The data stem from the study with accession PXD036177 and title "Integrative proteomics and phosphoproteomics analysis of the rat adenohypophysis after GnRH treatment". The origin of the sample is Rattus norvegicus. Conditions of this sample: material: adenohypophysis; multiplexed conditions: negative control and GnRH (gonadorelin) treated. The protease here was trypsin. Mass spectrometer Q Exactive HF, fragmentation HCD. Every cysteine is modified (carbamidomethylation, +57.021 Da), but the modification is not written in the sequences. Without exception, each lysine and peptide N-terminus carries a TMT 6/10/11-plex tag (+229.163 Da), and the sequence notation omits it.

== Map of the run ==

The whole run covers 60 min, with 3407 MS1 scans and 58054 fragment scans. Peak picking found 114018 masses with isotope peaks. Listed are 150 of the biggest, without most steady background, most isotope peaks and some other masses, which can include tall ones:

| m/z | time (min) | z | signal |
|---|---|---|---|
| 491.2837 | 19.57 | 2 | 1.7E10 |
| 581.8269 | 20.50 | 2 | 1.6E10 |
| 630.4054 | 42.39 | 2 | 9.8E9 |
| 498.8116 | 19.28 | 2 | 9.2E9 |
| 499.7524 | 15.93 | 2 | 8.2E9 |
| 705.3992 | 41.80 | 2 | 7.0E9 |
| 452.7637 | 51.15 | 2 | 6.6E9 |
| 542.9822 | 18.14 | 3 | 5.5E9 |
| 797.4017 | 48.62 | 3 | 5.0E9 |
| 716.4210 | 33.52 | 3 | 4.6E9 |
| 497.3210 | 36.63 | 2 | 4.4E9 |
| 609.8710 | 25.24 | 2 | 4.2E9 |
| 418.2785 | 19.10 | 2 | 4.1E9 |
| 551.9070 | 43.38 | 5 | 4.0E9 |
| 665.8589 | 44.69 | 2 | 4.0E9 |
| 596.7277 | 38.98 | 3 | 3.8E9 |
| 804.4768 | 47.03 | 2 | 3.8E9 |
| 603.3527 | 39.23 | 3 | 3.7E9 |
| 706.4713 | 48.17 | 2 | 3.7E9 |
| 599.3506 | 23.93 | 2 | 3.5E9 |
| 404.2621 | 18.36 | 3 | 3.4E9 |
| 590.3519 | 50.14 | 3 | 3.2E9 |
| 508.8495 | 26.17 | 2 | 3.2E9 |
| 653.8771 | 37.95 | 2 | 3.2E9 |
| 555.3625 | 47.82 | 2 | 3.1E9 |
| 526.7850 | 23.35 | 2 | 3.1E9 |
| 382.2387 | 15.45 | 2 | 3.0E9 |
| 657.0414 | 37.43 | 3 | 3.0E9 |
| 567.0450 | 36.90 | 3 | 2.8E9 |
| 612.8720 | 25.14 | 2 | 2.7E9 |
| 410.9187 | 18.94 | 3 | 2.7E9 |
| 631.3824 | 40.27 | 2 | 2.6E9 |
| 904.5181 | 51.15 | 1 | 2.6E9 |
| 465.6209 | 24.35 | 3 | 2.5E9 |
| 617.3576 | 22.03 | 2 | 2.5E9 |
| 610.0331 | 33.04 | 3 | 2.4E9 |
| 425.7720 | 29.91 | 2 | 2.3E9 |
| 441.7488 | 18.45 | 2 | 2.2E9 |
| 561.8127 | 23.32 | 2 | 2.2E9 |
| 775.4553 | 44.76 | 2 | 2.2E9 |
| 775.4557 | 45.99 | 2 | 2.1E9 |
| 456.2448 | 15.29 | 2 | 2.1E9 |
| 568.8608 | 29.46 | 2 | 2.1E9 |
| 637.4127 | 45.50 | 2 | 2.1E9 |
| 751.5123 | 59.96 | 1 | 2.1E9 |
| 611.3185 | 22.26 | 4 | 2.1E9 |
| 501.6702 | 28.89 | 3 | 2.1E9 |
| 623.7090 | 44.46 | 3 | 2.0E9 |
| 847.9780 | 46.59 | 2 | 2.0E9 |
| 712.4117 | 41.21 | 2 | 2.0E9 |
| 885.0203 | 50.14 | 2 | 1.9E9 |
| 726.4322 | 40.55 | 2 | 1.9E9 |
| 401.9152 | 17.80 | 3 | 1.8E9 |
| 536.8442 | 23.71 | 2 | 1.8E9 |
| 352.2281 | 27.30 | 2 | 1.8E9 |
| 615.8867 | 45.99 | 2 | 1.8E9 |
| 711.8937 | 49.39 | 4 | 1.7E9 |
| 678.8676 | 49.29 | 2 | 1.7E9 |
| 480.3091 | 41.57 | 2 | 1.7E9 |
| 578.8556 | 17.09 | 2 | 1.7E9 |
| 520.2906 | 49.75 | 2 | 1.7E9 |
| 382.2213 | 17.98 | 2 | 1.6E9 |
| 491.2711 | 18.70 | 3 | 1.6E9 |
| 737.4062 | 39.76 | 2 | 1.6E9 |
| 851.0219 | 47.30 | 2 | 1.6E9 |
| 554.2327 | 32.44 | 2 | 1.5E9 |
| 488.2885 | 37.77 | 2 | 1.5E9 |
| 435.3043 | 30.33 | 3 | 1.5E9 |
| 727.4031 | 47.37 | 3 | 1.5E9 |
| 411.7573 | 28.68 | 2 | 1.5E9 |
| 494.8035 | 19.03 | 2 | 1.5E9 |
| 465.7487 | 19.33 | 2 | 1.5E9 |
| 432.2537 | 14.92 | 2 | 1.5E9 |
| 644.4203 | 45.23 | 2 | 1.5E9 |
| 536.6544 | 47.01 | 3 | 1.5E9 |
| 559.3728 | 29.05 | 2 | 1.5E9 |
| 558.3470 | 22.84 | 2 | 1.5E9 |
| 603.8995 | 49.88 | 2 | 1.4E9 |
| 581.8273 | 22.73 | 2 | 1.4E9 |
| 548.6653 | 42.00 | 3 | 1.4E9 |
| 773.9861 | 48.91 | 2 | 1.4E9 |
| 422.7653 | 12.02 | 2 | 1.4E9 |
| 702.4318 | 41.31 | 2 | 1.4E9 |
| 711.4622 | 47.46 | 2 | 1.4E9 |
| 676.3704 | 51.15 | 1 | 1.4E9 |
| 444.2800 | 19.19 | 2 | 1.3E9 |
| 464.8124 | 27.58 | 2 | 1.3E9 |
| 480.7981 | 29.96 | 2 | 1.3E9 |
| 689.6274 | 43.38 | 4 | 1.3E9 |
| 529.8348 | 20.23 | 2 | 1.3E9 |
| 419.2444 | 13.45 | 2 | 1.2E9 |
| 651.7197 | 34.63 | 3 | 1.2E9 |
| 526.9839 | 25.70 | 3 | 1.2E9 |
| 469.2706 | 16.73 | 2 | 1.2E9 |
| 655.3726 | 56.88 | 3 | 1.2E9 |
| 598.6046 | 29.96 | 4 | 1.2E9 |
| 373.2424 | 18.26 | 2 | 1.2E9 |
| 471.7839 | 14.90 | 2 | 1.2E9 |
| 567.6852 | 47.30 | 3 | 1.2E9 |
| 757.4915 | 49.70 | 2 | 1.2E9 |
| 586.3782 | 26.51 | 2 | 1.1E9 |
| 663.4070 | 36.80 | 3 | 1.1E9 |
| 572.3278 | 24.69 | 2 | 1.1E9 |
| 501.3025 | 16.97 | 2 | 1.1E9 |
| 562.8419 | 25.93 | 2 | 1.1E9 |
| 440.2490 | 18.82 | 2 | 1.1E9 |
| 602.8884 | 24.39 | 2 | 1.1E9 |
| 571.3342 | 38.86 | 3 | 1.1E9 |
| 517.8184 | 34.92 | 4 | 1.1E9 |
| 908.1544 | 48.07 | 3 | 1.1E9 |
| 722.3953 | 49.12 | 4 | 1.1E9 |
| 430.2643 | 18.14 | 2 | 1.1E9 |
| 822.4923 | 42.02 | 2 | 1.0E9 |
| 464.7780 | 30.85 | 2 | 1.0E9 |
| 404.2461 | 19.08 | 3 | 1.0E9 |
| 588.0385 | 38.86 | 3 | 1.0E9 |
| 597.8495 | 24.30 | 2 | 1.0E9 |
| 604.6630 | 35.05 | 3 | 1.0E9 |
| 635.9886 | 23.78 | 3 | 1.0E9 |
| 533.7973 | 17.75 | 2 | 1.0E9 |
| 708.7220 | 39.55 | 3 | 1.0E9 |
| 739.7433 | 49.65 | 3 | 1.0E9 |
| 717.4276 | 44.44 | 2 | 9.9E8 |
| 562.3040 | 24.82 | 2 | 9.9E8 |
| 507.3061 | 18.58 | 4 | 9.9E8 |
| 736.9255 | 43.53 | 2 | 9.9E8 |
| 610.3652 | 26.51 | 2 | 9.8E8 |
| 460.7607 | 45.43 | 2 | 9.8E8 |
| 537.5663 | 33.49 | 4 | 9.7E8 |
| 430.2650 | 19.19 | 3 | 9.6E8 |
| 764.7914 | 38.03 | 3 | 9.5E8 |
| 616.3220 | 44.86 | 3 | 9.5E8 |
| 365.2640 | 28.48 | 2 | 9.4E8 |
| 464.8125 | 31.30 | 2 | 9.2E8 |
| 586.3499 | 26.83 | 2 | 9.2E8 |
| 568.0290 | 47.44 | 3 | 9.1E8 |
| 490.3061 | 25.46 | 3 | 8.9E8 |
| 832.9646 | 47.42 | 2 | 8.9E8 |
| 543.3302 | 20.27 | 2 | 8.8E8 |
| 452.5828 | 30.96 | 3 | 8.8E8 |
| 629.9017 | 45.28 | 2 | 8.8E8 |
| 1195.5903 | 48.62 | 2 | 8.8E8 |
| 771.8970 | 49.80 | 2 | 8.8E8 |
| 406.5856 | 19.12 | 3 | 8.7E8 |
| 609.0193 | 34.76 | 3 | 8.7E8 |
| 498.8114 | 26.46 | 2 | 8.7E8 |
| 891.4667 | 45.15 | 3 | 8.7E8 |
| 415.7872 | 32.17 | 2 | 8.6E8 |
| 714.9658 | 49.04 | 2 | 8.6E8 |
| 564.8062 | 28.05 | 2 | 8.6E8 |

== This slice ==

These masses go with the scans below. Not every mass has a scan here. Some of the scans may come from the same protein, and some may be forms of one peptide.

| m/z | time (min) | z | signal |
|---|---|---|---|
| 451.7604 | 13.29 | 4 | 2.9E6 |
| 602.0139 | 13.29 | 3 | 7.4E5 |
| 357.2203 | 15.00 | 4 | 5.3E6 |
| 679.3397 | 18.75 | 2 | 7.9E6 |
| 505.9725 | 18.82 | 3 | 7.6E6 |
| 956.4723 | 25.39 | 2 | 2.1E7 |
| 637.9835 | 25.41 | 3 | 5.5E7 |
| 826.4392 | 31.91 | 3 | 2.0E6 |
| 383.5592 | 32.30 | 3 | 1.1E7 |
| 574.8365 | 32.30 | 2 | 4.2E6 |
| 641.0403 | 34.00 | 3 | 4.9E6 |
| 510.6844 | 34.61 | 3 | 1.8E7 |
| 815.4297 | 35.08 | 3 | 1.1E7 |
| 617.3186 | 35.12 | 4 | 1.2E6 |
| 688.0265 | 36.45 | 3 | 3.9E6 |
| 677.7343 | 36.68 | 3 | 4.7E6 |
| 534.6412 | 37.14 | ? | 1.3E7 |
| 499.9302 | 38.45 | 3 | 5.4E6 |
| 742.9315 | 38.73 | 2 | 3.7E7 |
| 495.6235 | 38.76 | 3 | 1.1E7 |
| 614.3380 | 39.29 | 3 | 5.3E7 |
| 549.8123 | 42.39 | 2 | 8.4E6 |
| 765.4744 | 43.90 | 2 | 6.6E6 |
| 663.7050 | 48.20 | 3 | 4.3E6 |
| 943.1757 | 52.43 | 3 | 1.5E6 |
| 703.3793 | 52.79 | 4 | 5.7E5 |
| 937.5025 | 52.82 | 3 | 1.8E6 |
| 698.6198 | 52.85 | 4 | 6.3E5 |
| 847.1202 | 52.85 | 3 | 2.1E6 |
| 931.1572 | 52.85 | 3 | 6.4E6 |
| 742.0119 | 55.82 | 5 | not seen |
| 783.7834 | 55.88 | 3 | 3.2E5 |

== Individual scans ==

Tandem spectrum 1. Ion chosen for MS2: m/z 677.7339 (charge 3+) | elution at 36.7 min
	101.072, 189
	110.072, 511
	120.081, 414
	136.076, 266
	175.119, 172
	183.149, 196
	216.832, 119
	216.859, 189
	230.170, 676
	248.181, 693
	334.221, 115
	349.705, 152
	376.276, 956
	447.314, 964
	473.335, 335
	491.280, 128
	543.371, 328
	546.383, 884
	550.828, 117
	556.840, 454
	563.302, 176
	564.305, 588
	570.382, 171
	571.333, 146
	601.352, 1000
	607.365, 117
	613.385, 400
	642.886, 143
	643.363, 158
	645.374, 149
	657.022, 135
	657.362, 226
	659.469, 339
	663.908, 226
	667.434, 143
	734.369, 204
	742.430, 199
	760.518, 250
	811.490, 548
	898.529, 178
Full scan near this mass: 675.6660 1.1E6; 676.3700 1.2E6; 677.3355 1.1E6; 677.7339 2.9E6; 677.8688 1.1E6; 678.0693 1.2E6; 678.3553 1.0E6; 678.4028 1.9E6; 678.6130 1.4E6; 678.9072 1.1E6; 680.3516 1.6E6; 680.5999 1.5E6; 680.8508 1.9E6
Peak assignments: y1 376.28, y2 447.31, y3 546.38, y4 659.47, y5 760.52, b4 601.35, b6 811.49, b7 898.53, imm. Q 101.07, intact tag 230.17
Interpretation: SVGQPISTGSQTLVAK
ID confidence: very high, 99%
Runners-up: nothing close

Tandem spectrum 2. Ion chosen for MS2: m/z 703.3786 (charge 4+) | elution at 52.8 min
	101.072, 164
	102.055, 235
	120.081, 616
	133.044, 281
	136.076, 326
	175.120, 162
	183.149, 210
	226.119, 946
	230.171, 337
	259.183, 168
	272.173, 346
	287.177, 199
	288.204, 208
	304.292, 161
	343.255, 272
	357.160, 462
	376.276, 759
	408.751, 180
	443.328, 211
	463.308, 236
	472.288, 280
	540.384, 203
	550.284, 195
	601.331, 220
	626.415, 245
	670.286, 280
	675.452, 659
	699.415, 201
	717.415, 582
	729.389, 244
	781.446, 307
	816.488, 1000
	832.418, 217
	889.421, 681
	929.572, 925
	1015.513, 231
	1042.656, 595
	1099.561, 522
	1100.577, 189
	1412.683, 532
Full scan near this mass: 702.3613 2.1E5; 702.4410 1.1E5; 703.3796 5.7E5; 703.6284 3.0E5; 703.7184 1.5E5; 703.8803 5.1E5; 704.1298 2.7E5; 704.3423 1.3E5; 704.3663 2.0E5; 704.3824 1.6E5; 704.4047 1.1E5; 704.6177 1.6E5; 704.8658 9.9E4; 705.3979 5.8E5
Peak assignments: y1 175.12, y2 272.17, y4 472.29, y5 601.33, y6 729.39, y7 889.42, y9 1099.56, y9^2 550.28, y12 1412.68, b1 343.26, b4 717.42, b5 816.49, b6 929.57, b7 1042.66, b4-H2O 699.42, int. PQ 226.12, int. PQM 357.16, int. PQMPSE 670.29, imm. Q 101.07, imm. E 102.06, imm. C(cam) 133.04, intact tag 230.17
Interpretation: ILTCVLLPQMPSEPICQESLPR
ID confidence: very high, 99%
Runners-up: nothing close

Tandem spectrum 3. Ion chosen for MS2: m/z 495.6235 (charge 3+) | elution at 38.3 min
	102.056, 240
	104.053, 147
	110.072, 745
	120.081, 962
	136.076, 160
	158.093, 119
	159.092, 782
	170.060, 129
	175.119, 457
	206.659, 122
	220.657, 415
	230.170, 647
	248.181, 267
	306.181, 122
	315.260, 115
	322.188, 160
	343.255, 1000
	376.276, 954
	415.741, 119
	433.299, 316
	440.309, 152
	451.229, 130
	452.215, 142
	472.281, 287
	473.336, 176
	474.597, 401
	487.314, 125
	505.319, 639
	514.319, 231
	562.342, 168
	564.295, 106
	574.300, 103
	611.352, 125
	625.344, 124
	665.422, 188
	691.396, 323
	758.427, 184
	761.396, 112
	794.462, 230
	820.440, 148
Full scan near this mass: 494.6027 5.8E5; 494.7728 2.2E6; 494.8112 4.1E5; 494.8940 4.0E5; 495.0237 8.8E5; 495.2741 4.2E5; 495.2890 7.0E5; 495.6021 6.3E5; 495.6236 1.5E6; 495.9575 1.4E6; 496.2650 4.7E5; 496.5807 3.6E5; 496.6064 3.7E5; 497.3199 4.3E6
Peak assignments: y1 376.28, y2 505.32, y3 691.40, y4 820.44, b1 343.26, b2 440.31, b4 665.42, b5 794.46, y2-H2O 487.31, a1 315.26, int. PPQE 452.22, imm. E 102.06, imm. W 159.09, intact tag 230.17
Interpretation: LPPQEWEK
ID confidence: very high, 99%
Runners-up: nothing close

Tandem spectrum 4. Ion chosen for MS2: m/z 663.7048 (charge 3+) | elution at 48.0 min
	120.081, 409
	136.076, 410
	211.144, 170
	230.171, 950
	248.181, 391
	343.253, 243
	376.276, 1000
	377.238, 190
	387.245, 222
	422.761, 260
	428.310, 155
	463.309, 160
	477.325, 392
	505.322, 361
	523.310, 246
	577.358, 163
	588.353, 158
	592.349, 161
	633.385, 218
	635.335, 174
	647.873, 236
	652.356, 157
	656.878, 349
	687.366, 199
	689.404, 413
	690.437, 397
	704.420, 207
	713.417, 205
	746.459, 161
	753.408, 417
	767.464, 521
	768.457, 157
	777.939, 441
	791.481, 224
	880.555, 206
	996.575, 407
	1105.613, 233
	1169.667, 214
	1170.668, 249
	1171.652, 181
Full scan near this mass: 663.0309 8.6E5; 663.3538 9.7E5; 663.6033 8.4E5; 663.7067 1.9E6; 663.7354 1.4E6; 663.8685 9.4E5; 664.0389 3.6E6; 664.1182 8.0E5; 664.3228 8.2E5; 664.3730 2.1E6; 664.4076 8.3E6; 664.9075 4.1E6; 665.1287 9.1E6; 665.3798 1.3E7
Peak assignments: y1 376.28, y2 523.31, y3 652.36, y4 753.41, b1 377.24, b3 577.36, b4 690.44, b5 791.48, y3-CH4SO 588.35, y3-NH3 635.34, y4-CH4SO 689.40, b9-H2O 1105.61, imm. F 120.08, intact tag 230.17
Interpretation: FSLLTASSSITEM[+15.9949]K
ID confidence: very high, 99%
Runners-up: nothing close

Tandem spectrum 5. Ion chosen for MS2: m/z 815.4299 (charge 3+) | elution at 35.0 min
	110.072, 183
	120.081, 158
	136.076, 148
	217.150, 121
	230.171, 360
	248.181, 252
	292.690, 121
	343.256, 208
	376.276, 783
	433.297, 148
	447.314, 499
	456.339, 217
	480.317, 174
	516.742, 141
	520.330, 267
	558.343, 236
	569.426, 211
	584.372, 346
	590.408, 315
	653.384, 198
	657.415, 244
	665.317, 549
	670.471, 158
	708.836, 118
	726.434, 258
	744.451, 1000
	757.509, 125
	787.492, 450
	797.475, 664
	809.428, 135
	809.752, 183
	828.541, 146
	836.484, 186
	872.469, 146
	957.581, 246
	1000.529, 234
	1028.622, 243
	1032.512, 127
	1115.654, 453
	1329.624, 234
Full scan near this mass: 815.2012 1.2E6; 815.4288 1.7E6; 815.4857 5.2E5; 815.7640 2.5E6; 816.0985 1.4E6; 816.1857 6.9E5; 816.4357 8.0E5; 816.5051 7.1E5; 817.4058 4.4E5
Peak assignments: y1 376.28, y2 447.31, y3 584.37, y3^2 292.69, y5 872.47, y9 1329.62, y9^2 665.32, y10^2 708.84, b1 343.26, b2 456.34, b3 569.43, b4 670.47, b5 757.51, b6 828.54, b7 957.58, b8 1028.62, b9 1115.65, precursor-H2O^3 809.43, precursor-NH3^3 809.75, imm. H 110.07, intact tag 230.17
Interpretation: LIITSAEASPAECCQHAK
ID confidence: very high, 99%
Runners-up: nothing close

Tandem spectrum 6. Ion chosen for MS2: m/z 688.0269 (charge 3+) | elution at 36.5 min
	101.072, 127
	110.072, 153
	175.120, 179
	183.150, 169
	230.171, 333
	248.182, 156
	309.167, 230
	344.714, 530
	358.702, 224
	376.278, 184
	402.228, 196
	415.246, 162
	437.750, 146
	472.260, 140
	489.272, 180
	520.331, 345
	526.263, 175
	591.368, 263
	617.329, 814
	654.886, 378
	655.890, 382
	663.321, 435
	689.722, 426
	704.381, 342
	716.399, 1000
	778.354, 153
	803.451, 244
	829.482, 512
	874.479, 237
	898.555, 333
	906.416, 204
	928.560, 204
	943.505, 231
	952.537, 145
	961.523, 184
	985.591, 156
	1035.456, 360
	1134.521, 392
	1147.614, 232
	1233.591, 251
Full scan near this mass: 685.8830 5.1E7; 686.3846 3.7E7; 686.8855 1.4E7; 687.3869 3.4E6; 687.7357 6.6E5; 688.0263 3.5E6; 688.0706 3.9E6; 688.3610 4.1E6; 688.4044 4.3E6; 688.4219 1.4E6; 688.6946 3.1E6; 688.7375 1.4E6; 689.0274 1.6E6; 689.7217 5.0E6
Peak assignments: y1 175.12, y4 526.26, y5 663.32, y6 778.35, y7 906.42, y8 1035.46, y9 1134.52, y10 1233.59, b3 489.27, b4 617.33, b5 716.40, b6 829.48, b7 928.56, int. MQVL 472.26, imm. Q 101.07, imm. H 110.07, intact tag 230.17
Interpretation: GAMQVLVVEQDHTYSR
ID confidence: very high, 99%
Runners-up: nothing close

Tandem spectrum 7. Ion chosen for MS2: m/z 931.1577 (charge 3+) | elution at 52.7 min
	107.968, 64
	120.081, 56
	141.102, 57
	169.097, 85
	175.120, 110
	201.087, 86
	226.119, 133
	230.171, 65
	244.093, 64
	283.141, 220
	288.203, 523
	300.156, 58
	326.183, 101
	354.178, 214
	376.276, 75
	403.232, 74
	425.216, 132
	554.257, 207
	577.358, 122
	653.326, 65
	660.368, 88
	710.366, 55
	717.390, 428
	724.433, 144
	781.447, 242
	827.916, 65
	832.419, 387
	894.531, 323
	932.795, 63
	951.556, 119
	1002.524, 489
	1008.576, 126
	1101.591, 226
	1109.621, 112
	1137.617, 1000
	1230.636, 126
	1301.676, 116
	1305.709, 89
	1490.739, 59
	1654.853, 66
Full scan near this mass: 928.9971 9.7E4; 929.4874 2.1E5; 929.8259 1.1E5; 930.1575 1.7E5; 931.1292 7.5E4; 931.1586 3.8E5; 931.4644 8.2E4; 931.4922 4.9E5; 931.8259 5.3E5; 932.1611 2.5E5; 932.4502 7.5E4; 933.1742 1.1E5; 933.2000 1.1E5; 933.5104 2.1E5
Peak assignments: y1 175.12, y2 288.20, y3 403.23, y6 660.37, y7 717.39, y8 832.42, y10 1002.52, y11 1101.59, y12 1230.64, y13 1301.68, y18 1654.85, b3 577.36, b4 724.43, b5 781.45, b6 894.53, b7 951.56, b8 1008.58, b9 1137.62, b11 1305.71, a9 1109.62, int. PA-CO 141.10, int. PA 169.10, int. AE 201.09, int. PAG 226.12, int. GGE 244.09, int. PAGG 283.14, int. AEV 300.16, int. PAGGA 354.18, int. PAGGAA 425.22, imm. F 120.08, intact tag 230.17
Interpretation: FSLFGLGGEPAGGAAEVAVDGGTVDLR
ID confidence: very high, 99%
Runners-up: nothing close

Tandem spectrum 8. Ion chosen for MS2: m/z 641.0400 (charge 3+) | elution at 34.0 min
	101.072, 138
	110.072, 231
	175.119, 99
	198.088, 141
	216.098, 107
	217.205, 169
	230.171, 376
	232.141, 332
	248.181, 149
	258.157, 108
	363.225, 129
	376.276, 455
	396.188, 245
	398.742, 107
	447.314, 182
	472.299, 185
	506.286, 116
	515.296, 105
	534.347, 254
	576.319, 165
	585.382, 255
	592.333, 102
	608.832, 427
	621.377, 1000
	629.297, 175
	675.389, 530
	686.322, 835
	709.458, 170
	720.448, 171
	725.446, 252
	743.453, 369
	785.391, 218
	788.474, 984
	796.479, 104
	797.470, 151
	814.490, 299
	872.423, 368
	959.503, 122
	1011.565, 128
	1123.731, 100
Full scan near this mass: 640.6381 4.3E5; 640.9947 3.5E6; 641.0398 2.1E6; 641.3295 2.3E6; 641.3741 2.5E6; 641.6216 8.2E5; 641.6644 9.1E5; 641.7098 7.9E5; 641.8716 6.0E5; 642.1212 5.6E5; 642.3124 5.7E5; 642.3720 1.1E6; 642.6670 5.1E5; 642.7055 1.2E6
Peak assignments: y1 376.28, y2 447.31, y3 534.35, y4 621.38, y5 720.45, b4 576.32, b5 675.39, b6 788.47, intact tag 230.17
Interpretation: STASVLPTNTVSSAK
ID confidence: very high, 99%
Runners-up: nothing close

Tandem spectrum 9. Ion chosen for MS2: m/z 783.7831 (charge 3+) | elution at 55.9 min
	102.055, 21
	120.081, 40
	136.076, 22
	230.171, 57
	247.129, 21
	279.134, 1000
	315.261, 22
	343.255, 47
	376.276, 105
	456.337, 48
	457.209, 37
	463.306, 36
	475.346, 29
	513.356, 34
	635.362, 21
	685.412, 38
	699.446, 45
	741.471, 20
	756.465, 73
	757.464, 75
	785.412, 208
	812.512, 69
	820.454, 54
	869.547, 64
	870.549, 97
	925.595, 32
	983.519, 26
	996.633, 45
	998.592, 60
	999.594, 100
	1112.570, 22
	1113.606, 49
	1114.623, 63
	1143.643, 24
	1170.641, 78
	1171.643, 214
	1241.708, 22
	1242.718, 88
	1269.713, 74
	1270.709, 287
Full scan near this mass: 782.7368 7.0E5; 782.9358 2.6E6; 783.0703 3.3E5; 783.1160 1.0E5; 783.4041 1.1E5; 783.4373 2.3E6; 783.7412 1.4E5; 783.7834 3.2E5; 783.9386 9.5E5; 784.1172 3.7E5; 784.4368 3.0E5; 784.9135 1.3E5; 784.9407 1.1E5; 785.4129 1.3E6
Peak assignments: y1 376.28, y2 475.35, y5 820.45, y6 983.52, y7 1112.57, b1 343.26, b5 741.47, b6 812.51, b7 925.60, b8 996.63, a1 315.26, imm. E 102.06, imm. Y 136.08, intact tag 230.17
Interpretation: LVLDAALALQEYGCQVK
ID confidence: high, 90%
Runners-up: nothing close

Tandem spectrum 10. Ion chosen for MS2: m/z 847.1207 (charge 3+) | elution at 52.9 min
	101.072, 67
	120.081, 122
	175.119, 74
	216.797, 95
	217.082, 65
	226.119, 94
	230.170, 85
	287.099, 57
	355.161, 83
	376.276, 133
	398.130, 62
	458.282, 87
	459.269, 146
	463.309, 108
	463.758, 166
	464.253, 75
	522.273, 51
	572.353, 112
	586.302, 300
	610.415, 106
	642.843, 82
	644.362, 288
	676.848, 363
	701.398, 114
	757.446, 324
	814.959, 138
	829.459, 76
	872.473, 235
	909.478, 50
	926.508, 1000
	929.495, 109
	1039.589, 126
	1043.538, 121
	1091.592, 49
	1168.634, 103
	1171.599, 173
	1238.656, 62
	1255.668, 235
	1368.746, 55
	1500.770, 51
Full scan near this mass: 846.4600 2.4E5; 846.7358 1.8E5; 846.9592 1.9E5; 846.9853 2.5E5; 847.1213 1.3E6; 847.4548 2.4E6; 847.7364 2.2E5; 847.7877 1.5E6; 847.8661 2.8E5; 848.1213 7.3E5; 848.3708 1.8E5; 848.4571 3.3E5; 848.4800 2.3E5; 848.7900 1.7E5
Peak assignments: y1 175.12, y4 459.27, y5 572.35, y6 701.40, y7 829.46, y8 926.51, y8^2 463.76, y9 1039.59, y10 1168.63, y11 1255.67, y12 1368.75, b2 458.28, b3 644.36, b4 757.45, b5 872.47, b6 929.50, b7 1043.54, b8 1171.60, b11 1500.77, y8-NH3 909.48, int. SE 217.08, int. PQ 226.12, int. DGN 287.10, int. PQE 355.16, imm. Q 101.07, intact tag 230.17
Interpretation: DLWLDGNQLSELPQEIGNLR
ID confidence: very high, 99%
Runners-up: nothing close

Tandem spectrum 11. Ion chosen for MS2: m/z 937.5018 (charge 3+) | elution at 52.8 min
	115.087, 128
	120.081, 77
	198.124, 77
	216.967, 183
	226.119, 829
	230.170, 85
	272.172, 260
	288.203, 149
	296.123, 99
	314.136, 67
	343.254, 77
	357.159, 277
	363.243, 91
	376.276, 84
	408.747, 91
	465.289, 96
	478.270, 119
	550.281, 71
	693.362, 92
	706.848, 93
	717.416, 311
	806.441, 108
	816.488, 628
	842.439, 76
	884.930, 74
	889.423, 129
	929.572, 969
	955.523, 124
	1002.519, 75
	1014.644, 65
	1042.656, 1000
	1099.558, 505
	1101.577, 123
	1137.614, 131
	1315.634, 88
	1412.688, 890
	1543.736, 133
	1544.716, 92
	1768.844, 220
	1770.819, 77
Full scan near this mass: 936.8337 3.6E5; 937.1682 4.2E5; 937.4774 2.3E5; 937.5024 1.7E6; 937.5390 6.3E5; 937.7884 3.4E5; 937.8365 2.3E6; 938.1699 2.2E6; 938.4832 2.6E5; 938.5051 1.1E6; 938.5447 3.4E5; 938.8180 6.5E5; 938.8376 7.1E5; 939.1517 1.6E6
Same neutral mass as scan 2, in a different charge state and at about the same time. The peaks in common include that scan's b5, b6, b7, y2, y7, y9, y9^2 and y12.
Peak assignments: y2 272.17, y7 889.42, y9 1099.56, y9^2 550.28, y11 1315.63, y12 1412.69, y12^2 706.85, y13 1543.74, y15 1768.84, y15^2 884.93, b1 343.25, b4 717.42, b5 816.49, b6 929.57, b7 1042.66, int. PQ-CO 198.12, int. PQ 226.12, int. PSE-H2O 296.12, int. PSE 314.14, int. PQM 357.16, intact tag 230.17
Interpretation: ILTCVLLPQMPSEPICQESLPR
ID confidence: very high, 99%
Runners-up: nothing close

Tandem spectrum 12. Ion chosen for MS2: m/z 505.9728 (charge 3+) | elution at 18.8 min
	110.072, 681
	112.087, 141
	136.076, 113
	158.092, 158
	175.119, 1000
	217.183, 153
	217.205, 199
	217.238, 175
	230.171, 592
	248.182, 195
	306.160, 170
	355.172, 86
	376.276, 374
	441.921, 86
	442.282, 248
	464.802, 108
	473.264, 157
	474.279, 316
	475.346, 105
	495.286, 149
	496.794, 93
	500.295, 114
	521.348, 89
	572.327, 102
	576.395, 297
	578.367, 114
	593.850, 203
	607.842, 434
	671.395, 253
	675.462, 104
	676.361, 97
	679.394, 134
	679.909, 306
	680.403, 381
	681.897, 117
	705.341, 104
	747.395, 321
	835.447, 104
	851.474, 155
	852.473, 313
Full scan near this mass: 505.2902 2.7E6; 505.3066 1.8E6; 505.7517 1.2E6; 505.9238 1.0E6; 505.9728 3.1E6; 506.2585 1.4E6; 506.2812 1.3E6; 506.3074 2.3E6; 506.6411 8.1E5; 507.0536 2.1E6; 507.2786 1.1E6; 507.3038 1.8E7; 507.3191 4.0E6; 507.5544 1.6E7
Peak assignments: y1 175.12, b4^2 464.80, b5^2 521.35, b6^2 578.37, b8^2 671.40, y1-NH3 158.09, precursor-NH3^3 500.30, imm. R-NH3 112.09, intact tag 230.17
Interpretation: KLNNLNADR
ID confidence: very high, 99%
Runners-up: nothing close

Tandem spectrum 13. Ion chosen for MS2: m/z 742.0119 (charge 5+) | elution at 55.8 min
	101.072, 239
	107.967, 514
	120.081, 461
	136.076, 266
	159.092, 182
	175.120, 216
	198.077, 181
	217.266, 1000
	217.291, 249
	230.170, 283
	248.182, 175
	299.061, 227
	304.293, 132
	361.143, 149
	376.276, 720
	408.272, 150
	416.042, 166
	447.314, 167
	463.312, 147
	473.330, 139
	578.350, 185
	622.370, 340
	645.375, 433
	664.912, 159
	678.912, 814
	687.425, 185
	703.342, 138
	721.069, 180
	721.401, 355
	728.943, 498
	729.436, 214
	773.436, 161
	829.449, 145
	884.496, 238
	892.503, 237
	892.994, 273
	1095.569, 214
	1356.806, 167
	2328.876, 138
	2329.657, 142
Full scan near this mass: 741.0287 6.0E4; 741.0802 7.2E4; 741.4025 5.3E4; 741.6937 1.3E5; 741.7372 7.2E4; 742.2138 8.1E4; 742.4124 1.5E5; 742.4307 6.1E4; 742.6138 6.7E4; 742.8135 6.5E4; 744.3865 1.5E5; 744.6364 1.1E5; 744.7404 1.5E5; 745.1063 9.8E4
Peak assignments: no assignments
Interpretation: unknown

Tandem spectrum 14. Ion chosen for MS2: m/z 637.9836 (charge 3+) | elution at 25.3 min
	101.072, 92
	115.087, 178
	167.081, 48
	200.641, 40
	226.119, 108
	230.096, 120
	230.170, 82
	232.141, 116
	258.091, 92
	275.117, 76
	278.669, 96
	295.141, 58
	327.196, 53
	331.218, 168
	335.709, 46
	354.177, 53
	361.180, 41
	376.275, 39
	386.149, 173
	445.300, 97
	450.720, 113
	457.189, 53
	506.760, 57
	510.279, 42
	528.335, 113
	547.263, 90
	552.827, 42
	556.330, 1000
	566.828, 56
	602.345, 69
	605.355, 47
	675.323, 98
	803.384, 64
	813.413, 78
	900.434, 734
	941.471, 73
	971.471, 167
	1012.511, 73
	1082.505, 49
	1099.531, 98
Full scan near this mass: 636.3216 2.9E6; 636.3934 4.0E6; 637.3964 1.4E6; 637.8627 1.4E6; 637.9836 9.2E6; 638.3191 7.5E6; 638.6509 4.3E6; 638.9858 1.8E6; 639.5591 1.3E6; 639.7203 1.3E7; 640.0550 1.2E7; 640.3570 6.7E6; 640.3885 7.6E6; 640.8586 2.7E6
Peak assignments: y2 232.14, y3 361.18, y4 547.26, y5 675.32, y6 803.38, y7 900.43, y7^2 450.72, y8 971.47, y9 1099.53, b1 331.22, b3 556.33, b5 813.41, b6 941.47, b7 1012.51, y9-NH3 1082.51, a3 528.34, int. PQ 226.12, int. PC-CO 230.10, int. PC 258.09, int. PQQ 354.18, int. QPC 386.15, int. PCQA 457.19, imm. Q 101.07, intact tag 230.17
Interpretation: TPQPCQAPQQWEGR
ID confidence: very high, 99%
Runners-up: nothing close

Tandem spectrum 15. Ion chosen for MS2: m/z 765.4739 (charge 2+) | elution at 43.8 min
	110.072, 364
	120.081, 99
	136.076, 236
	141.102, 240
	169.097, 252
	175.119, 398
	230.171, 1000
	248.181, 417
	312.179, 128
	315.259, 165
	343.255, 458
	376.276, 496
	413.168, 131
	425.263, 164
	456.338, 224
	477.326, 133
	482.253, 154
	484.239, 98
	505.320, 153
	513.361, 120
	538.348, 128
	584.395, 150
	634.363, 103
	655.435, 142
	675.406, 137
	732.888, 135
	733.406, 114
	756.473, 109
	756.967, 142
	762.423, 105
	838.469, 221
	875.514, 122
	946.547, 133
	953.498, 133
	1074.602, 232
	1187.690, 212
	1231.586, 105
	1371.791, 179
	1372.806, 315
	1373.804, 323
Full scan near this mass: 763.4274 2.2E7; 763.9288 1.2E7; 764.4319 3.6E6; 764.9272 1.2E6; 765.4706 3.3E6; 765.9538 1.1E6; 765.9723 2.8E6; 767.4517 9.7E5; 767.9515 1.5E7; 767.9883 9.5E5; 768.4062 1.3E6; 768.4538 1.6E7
Peak assignments: y1 376.28, y2 505.32, y3 634.36, y4 762.42, y5 875.51, y6 946.55, y8 1074.60, y9 1187.69, b1 343.26, b2 456.34, b3 513.36, b4 584.40, b5 655.44, a1 315.26, precursor-H2O^2 756.47, precursor-NH3^2 756.97, intact tag 230.17
Interpretation: LLGAALQEEK
ID confidence: very high, 99%
Runners-up: nothing close

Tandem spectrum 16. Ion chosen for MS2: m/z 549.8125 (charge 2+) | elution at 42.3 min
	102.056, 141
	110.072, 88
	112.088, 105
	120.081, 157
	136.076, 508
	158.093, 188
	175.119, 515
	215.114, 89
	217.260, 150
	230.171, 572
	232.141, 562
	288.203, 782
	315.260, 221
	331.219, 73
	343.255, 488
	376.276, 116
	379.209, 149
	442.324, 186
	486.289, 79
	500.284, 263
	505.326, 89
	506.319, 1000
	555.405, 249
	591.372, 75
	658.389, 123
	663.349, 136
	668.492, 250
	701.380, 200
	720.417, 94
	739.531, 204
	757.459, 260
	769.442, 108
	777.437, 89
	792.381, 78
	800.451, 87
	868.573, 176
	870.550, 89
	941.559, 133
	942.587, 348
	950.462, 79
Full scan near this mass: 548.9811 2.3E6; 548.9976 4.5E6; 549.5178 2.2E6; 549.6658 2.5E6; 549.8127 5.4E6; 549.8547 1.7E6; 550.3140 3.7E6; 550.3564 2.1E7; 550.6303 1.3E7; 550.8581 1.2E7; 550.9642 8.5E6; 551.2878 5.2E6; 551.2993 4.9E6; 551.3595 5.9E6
Peak assignments: y1 175.12, y3 379.21, b1 331.22, b3 591.37, b4 720.42, b5 777.44, y1-NH3 158.09, imm. E 102.06, imm. R-NH3 112.09, imm. F 120.08, intact tag 230.17
Interpretation: TFLEGFR
ID confidence: low, 60%
Runners-up: nothing close

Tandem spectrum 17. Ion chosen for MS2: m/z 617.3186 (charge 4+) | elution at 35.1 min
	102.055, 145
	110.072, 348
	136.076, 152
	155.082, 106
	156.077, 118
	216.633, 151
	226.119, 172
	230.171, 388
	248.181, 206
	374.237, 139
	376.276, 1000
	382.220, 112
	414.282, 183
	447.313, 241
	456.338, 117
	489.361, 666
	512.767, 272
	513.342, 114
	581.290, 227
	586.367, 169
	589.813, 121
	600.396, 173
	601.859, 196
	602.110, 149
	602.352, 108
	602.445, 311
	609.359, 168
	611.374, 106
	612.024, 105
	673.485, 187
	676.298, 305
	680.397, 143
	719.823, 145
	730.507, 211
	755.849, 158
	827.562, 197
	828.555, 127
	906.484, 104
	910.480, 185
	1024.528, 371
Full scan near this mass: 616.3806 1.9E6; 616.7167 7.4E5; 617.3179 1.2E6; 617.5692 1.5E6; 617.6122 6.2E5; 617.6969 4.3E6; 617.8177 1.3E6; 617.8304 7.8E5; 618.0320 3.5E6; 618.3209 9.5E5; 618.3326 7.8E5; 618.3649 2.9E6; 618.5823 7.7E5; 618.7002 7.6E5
Peak assignments: y1 376.28, y2 447.31, y10^2 719.82, b2 456.34, imm. E 102.06, imm. H 110.07, intact tag 230.17
Interpretation: LIITSAEASPAECCQHAK plus a sodium ion in place of a proton (+21.982 Da), site not determined
ID confidence: low, 40%
Runners-up: nothing close

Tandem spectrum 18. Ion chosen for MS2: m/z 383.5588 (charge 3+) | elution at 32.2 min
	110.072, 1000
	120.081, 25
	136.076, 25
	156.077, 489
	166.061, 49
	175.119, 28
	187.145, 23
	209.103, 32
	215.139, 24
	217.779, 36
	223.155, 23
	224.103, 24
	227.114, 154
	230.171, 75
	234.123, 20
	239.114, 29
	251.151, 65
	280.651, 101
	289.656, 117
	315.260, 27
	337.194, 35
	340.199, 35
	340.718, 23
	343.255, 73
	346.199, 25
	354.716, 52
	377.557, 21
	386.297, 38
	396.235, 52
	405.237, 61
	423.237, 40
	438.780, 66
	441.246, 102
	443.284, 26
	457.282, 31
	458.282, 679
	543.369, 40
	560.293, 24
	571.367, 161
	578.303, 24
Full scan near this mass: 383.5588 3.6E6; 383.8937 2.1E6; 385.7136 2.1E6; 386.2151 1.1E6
Peak assignments: y1 156.08, y2 227.11, y3 340.20, y4 441.25, y5 578.30, y5^2 289.66, y6^2 346.20, b1 343.26, b2 458.28, b3 571.37, b4^2 354.72, b5^2 405.24, y2-H2O 209.10, y4-H2O 423.24, y5-H2O 560.29, y5-H2O^2 280.65, y6-H2O^2 337.19, b5-H2O^2 396.24, a1 315.26, a3 543.37, precursor-H2O^3 377.56, int. TL-CO 187.15, int. TL 215.14, int. IH-CO 223.16, int. HT 239.11, int. IH 251.15, imm. H 110.07, intact tag 230.17
Interpretation: LDIHTLAH
ID confidence: very high, 99%
Runners-up: nothing close

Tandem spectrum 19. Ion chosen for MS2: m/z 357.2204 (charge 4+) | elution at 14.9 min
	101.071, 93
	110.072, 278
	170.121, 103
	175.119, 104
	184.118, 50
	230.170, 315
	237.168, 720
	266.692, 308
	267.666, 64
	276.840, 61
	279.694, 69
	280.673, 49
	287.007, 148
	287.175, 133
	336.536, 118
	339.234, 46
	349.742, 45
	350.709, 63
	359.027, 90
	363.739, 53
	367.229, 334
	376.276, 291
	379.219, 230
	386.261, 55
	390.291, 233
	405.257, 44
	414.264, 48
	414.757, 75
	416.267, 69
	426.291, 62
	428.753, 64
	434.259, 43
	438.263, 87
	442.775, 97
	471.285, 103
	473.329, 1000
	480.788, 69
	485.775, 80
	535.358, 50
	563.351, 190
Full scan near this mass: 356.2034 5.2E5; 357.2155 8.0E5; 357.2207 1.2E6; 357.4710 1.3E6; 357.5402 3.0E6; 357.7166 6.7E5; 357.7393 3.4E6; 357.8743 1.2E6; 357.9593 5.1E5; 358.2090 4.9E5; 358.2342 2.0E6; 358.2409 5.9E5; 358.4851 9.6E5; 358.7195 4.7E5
Peak assignments: y1 175.12, y2^2 266.69, y5^2 416.27, y6^2 480.79, b1 367.23, b1^2 184.12, a1 339.23, imm. H 110.07, intact tag 230.17
Interpretation: HVEAIDKR
ID confidence: very high, 99%
Runners-up: nothing close

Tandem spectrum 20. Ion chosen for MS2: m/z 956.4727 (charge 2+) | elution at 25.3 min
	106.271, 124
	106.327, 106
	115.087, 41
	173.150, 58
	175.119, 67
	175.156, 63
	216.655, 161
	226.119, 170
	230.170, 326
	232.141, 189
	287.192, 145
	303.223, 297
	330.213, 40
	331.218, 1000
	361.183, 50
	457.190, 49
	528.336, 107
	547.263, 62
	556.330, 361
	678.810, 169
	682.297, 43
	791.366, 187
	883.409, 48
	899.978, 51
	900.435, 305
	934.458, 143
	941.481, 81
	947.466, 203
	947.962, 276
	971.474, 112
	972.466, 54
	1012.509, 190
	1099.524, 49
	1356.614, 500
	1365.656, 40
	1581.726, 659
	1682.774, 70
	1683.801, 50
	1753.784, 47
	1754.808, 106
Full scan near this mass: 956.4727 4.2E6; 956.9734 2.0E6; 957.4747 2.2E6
The same neutral mass as scan 14, in a different charge state and at about the same time. The peaks in common include that scan's b6, b7, y2, y3, y4, y7, y8 and y9.
Peak assignments: y1 175.12, y2 232.14, y3 361.18, y4 547.26, y7 900.44, y8 971.47, y9 1099.52, y11 1356.61, y11^2 678.81, y13 1581.73, y13^2 791.37, b1 331.22, b3 556.33, b6 941.48, b7 1012.51, y7-NH3 883.41, a1 303.22, a3 528.34, precursor-H2O^2 947.47, precursor-NH3^2 947.96, int. PQ 226.12, int. PCQA 457.19, int. PQPCQA 682.30, intact tag 230.17
Interpretation: TPQPCQAPQQWEGR
ID confidence: very high, 99%
Runners-up: nothing close

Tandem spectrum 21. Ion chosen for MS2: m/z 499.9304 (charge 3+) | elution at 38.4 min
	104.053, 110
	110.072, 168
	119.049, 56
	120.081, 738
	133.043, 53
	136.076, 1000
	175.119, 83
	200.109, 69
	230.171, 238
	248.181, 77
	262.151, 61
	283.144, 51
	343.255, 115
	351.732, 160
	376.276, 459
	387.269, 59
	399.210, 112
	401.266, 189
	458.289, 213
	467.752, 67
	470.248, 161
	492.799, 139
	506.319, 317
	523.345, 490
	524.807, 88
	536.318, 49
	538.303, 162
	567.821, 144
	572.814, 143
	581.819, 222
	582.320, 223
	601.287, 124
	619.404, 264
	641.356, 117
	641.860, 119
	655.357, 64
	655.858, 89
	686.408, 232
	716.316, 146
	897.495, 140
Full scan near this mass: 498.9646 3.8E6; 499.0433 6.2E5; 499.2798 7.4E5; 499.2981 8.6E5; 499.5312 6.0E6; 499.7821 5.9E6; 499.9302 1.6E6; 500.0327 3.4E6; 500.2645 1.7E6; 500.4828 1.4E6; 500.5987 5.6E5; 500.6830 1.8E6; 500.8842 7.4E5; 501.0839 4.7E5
Peak assignments: y1 175.12, y2 262.15, y3 399.21, y3^2 200.11, y4 470.25, y5 601.29, y6 716.32, b1 343.26, b2 506.32, b3 619.40, b5 897.50, imm. M 104.05, imm. H 110.07, imm. Y 136.08, intact tag 230.17
Interpretation: LYLYDMAHSR
ID confidence: very high, 99%
Runners-up: nothing close

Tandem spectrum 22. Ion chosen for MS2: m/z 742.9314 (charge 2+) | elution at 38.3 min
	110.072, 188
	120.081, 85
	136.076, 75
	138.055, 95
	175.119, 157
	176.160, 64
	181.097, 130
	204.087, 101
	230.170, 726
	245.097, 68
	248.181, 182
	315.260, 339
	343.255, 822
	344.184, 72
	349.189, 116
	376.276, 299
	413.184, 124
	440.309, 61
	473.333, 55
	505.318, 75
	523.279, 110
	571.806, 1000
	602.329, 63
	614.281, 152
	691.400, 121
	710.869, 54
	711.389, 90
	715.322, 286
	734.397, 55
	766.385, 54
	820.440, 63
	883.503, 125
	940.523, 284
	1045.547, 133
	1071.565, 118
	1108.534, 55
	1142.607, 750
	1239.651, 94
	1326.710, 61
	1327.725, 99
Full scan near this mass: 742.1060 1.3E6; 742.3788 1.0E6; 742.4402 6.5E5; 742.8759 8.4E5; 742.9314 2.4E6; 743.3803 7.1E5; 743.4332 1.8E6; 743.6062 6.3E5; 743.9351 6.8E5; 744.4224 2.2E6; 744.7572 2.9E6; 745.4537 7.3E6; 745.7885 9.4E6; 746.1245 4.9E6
The same neutral mass as scan 3, in a different charge state and at about the same time. Recurring here: that scan's b1, b2, y1, y2, y3 and y4.
Peak assignments: y1 376.28, y2 505.32, y3 691.40, y4 820.44, y6 1045.55, y6^2 523.28, y7 1142.61, y7^2 571.81, b1 343.26, b2 440.31, a1 315.26, intact tag 230.17
Interpretation: LPPQEWEK
ID confidence: very high, 99%
Runners-up: nothing close

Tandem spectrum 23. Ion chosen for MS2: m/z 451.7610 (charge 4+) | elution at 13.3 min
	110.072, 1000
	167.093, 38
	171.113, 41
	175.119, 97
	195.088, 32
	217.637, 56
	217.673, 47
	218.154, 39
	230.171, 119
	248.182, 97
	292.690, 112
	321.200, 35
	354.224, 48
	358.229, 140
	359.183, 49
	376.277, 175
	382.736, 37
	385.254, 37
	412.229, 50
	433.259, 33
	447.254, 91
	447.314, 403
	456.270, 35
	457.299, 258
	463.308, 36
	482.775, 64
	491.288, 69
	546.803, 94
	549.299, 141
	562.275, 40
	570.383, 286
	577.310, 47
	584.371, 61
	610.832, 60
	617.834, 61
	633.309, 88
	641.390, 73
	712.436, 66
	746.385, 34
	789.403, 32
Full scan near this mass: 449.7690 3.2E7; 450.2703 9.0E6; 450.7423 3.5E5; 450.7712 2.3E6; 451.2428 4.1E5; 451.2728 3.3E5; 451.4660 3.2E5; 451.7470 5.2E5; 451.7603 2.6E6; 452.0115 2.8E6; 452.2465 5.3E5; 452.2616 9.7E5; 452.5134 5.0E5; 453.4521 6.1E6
Peak assignments: y1 376.28, y2 447.31, y3 584.37, y3^2 292.69, y4 641.39, y4^2 321.20, y5 712.44, y7^2 456.27, y9^2 549.30, y10^2 617.83, b1 358.23, b2 457.30, b3 570.38, b4^2 354.22, b5^2 382.74, b6^2 447.25, b7^2 482.78, b8^2 546.80, b10^2 610.83, int. HG-CO 167.09, int. HG 195.09, imm. H 110.07, intact tag 230.17
Interpretation: QVLHGEAQAGHAK
ID confidence: very high, 99%
Runners-up: nothing close

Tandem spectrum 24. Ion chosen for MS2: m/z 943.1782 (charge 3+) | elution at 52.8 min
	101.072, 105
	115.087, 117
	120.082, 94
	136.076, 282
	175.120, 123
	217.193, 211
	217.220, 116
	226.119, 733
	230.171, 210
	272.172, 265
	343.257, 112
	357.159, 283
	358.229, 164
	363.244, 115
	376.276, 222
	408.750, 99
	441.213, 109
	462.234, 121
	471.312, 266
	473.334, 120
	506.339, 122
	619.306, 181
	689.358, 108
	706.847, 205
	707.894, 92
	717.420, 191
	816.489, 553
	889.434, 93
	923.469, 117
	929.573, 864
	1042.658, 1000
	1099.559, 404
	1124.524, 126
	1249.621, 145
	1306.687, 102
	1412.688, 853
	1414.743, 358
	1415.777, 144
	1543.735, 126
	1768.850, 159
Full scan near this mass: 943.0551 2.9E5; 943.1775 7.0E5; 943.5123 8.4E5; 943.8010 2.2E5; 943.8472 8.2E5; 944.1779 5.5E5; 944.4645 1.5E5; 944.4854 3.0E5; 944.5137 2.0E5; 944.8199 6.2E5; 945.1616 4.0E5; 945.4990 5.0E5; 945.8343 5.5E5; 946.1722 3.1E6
Peak assignments: y1 175.12, y2 272.17, y7 889.43, y9 1099.56, y12 1412.69, y12^2 706.85, y13 1543.74, b1 343.26, b4 717.42, b5 816.49, b6 929.57, b7 1042.66, int. QMP 357.16, imm. Q 101.07, intact tag 230.17
Interpretation: ILTCVLLP[+15.9949]QMPSEPICQESLPR selected as M+1
ID confidence: low, 50%
Runners-up: ILTCVLLPQM[+15.9949]PSEPICQESLPR selected as M+1 - very low, 35%

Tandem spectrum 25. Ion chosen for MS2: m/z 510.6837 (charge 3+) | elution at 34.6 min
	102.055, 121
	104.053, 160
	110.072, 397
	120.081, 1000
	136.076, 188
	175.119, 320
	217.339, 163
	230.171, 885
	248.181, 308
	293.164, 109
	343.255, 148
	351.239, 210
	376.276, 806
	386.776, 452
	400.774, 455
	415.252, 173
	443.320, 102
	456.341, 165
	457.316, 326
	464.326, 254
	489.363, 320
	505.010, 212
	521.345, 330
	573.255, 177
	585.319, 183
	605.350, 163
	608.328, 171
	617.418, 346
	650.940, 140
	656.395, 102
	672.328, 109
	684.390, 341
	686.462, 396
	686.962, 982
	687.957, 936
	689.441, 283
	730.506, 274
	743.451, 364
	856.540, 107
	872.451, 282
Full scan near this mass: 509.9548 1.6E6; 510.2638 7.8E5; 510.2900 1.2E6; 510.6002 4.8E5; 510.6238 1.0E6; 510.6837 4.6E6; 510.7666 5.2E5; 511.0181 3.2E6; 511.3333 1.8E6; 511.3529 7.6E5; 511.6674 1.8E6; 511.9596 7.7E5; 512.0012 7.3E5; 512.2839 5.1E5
Peak assignments: y1 376.28, y2 489.36, y3 617.42, y4 730.51, b2^2 351.24, b3^2 400.77, b4^2 457.32, b5^2 521.35, precursor-NH3^3 505.01, intact tag 230.17
Interpretation: KNVLQLK
ID confidence: very high, 99%
Runners-up: nothing close
Apparently also in the isolation window: LLETGLVNM[+15.9949]HR [z=3] - y1 175.12, b2 456.34, y4 573.26, y5 672.33, b5 743.45, b6 856.54

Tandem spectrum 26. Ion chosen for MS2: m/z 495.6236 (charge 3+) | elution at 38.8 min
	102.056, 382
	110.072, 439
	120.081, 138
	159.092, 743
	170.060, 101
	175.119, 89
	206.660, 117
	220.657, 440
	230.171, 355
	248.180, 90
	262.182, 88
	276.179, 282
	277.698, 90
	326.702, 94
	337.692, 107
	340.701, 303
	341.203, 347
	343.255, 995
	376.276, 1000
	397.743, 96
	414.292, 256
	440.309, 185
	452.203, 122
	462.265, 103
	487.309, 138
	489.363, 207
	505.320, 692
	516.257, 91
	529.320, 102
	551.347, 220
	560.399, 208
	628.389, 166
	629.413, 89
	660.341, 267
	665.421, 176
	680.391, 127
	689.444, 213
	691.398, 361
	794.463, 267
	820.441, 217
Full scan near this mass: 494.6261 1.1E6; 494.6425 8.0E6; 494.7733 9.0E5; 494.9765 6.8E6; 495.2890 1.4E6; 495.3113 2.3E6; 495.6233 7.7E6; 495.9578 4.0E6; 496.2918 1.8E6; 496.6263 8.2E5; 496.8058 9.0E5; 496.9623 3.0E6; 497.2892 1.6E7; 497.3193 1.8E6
The same precursor as scan 3. The peaks in common include scan 3's b1, b2, b4, b5, y1, y2, y3 and y4.
Peak assignments: y1 376.28, y2 505.32, y3 691.40, y4 820.44, b1 343.26, b2 440.31, b4 665.42, b5 794.46, y2-H2O 487.31, y3-NH3^2 337.69, imm. E 102.06, imm. W 159.09, intact tag 230.17
Interpretation: LPPQEWEK
ID confidence: very high, 99%
Runners-up: nothing close
Apparently also in the isolation window: LAHEIEALK [z=3] - b2 414.29, y2 489.36, b3 551.35, y3 560.40, b4 680.39, y4 689.44

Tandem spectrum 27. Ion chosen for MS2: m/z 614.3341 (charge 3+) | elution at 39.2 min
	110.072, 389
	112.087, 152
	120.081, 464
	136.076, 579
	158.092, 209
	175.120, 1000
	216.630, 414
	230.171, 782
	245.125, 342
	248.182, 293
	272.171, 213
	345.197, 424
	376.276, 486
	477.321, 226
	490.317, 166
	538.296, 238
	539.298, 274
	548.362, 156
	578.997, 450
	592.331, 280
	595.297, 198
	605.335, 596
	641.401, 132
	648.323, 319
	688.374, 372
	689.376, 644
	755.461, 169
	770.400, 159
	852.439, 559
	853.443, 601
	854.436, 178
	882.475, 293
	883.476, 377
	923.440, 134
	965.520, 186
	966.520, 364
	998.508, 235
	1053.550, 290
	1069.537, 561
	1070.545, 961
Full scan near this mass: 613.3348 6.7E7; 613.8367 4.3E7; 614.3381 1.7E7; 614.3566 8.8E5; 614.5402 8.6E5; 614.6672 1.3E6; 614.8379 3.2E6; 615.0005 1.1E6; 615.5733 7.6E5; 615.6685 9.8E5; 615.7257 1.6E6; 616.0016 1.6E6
Peak assignments: y1 376.28, y2 477.32, y3 548.36, b1 345.20, b4 648.32, b6 923.44, imm. F 120.08, intact tag 230.17
Interpretation: DGVM[+15.9949]FQIEQATK
ID confidence: high, 90%
Runners-up: nothing close

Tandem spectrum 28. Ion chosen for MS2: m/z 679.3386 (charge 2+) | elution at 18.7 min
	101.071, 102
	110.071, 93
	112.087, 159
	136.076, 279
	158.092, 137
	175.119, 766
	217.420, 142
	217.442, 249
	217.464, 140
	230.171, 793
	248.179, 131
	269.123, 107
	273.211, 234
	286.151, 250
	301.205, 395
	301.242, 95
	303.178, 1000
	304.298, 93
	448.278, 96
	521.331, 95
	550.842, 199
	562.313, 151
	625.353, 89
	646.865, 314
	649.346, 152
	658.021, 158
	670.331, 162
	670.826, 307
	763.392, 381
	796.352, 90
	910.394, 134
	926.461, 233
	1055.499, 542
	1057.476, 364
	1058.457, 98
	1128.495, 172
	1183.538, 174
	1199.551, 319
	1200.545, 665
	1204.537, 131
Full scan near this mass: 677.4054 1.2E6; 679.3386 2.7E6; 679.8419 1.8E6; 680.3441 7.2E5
Peak assignments: y1 175.12, y2 303.18, y6 796.35, y7 910.39, y8 1057.48, b1 301.21, b2 448.28, b3 562.31, b4 649.35, b5 763.39, b6 926.46, b7 1055.50, b8 1183.54, y1-NH3 158.09, y2-NH3 286.15, a1 273.21, precursor-H2O^2 670.33, precursor-NH3^2 670.83, imm. Q 101.07, imm. R-NH3 112.09, imm. Y 136.08, intact tag 230.17
Interpretation: AFNSNYEQR
ID confidence: very high, 99%
Runners-up: nothing close

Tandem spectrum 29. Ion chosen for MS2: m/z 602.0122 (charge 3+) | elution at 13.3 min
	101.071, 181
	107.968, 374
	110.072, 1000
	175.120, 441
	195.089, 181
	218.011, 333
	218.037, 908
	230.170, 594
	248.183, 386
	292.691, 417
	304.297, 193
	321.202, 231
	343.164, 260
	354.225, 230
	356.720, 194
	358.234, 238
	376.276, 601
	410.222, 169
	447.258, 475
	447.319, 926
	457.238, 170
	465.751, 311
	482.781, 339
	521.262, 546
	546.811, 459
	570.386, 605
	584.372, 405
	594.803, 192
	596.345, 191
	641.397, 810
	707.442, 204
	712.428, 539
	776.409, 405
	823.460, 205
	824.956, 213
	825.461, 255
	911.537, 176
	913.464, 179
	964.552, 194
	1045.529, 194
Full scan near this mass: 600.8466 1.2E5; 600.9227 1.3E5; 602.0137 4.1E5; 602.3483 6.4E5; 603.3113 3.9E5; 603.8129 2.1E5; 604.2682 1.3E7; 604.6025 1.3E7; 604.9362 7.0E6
The same neutral mass as scan 23, in a different charge state and at about the same time. Recurring here: that scan's b8^2, y1, y2, y3, y3^2, y4, y4^2 and y5.
Peak assignments: y1 376.28, y2 447.32, y3 584.37, y3^2 292.69, y4 641.40, y4^2 321.20, y5 712.43, y5^2 356.72, y7 911.54, b1 358.23, b3 570.39, b4 707.44, b4^2 354.23, b6^2 447.26, b7 964.55, b7^2 482.78, b8^2 546.81, y6-NH3 823.46, precursor-NH3^3 596.35, int. HG 195.09, imm. Q 101.07, imm. H 110.07, intact tag 230.17
Interpretation: QVLHGEAQAGHAK
ID confidence: very high, 99%
Runners-up: nothing close

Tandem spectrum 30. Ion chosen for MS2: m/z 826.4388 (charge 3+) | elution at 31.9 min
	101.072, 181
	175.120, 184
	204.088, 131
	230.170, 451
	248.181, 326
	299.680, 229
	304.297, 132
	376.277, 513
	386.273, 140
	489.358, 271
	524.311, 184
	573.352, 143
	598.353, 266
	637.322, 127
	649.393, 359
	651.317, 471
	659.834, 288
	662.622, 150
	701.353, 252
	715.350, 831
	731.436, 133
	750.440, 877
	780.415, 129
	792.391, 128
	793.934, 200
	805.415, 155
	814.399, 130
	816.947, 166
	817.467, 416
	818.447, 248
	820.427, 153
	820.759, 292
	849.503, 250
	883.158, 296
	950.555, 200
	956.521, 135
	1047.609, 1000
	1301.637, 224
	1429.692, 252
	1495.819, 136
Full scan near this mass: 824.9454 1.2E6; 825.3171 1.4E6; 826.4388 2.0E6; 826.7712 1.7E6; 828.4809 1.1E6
Peak assignments: y1 376.28, y2 489.36, y3 649.39, y4 750.44, y5 849.50, y6 950.56, y7 1047.61, y7^2 524.31, b1 386.27, b3 598.35, b3^2 299.68, b6 956.52, b9 1301.64, b9^2 651.32, b10 1429.69, b10^2 715.35, b12^2 814.40, precursor-NH3^3 820.43, imm. Q 101.07, intact tag 230.17, precursor-NH3^3+i 820.76
Interpretation: RPDCVVCGQQPTVTCLK selected as M+1
ID confidence: very high, 99%
Runners-up: nothing close

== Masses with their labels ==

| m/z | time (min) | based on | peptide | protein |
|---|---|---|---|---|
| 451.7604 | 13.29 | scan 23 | QVLHGEAQAGHAK | Mocs3 |
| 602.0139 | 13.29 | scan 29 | QVLHGEAQAGHAK | Mocs3 |
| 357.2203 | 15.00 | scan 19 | HVEAIDKR | Lrrc1 |
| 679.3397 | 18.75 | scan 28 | AFNSNYEQR | Arfgef2 |
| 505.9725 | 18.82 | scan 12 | KLNNLNADR | Lrrc1 |
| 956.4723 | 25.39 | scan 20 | TPQPCQAPQQWEGR | Epdr1 |
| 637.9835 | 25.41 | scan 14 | TPQPCQAPQQWEGR | Epdr1 |
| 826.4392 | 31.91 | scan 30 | RPDCVVCGQQPTVTCLK selected as M+1 | Mocs3 |
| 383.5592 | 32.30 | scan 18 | LDIHTLAH | Gapvd1 |
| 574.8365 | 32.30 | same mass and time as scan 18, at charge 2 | LDIHTLAH | Gapvd1 |
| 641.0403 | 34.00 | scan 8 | STASVLPTNTVSSAK | Mrtfb |
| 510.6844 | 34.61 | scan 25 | KNVLQLK | Mrtfb |
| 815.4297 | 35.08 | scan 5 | LIITSAEASPAECCQHAK | Gapvd1 |
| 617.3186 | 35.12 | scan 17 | LIITSAEASPAECCQHAK with a sodium ion in place of a proton (+21.982 Da) (unlocalised) (only a guess) | Gapvd1, if the peptide is right |
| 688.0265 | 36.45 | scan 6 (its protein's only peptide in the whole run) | GAMQVLVVEQDHTYSR | Foxred1 (rests on one peptide) |
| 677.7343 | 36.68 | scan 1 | SVGQPISTGSQTLVAK | Mrtfb |
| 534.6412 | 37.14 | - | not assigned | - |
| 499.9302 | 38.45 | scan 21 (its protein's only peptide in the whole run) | LYLYDMAHSR | Ten1 (rests on one peptide) |
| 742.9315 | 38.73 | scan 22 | LPPQEWEK | Alg2 |
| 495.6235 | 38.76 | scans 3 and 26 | LPPQEWEK | Alg2 |
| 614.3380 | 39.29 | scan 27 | DGVM[+15.9949]FQIEQATK | Epdr1 |
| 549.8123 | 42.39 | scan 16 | TFLEGFR (uncertain) | Arfgef2, if the peptide is right |
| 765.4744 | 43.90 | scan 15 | LLGAALQEEK | Mocs3 |
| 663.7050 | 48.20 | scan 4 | FSLLTASSSITEM[+15.9949]K | Arfgef2 |
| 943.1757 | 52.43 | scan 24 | ILTCVLLP[+15.9949]QMPSEPICQESLPR selected as M+1 (site uncertain) | Lrrc1 |
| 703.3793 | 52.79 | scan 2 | ILTCVLLPQMPSEPICQESLPR | Lrrc1 |
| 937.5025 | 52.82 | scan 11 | ILTCVLLPQMPSEPICQESLPR | Lrrc1 |
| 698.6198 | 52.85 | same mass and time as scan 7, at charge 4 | FSLFGLGGEPAGGAAEVAVDGGTVDLR | Bpnt2 |
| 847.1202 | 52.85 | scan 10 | DLWLDGNQLSELPQEIGNLR | Lrrc1 |
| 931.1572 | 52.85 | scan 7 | FSLFGLGGEPAGGAAEVAVDGGTVDLR | Bpnt2 |
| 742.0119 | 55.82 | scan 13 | not assigned | - |
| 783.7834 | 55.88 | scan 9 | LVLDAALALQEYGCQVK | Alg2 |

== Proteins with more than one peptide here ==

- Scans 1, 8 and 25: 3 peptides of Myocardin related transcription factor B (Mrtfb, A0A8I6GJE3). These scans cover residues 84-90, 288-302 and 687-702 of its 1124 residues.
- Scans 2, 10, 11, 12, 19 and 24: 4 peptides of Leucine-rich repeat-containing protein 1 (Lrrc1, G3V6R4). These scans cover residues 108-115, 296-315, 408-416 and 505-526 of its 619 residues.
- Scans 3, 9, 22 and 26: 2 peptides of Alpha-1,3/1,6-mannosyltransferase ALG2 (Alg2, A6KJG8). These scans cover residues 32-48 and 254-261 of its 415 residues.
- Scans 4 and 28: 2 peptides of Brefeldin A-inhibited guanine nucleotide-exchange protein 2 (Arfgef2, Q7TSU1). These scans cover residues 958-971 and 1634-1642 of its 1791 residues. Scan 16 may belong here too.
- Scans 5 and 18: 2 peptides of GTPase activating protein and VPS9 domains 1 (Gapvd1, A0A8I5Y674). These scans cover residues 4-11 and 58-75 of its 1457 residues. Scan 17 may belong here too.
- Scans 14, 20 and 27: 2 peptides of Mammalian ependymin-related protein 1 (Epdr1, Q5XII0). These scans cover residues 38-51 and 100-111 of its 224 residues.
- Scans 15, 23, 29 and 30: 3 peptides of Adenylyltransferase and sulfurtransferase MOCS3 (Mocs3, A0ABK0L1R3). These scans cover residues 217-229, 386-402 and 480-489 of its 552 residues.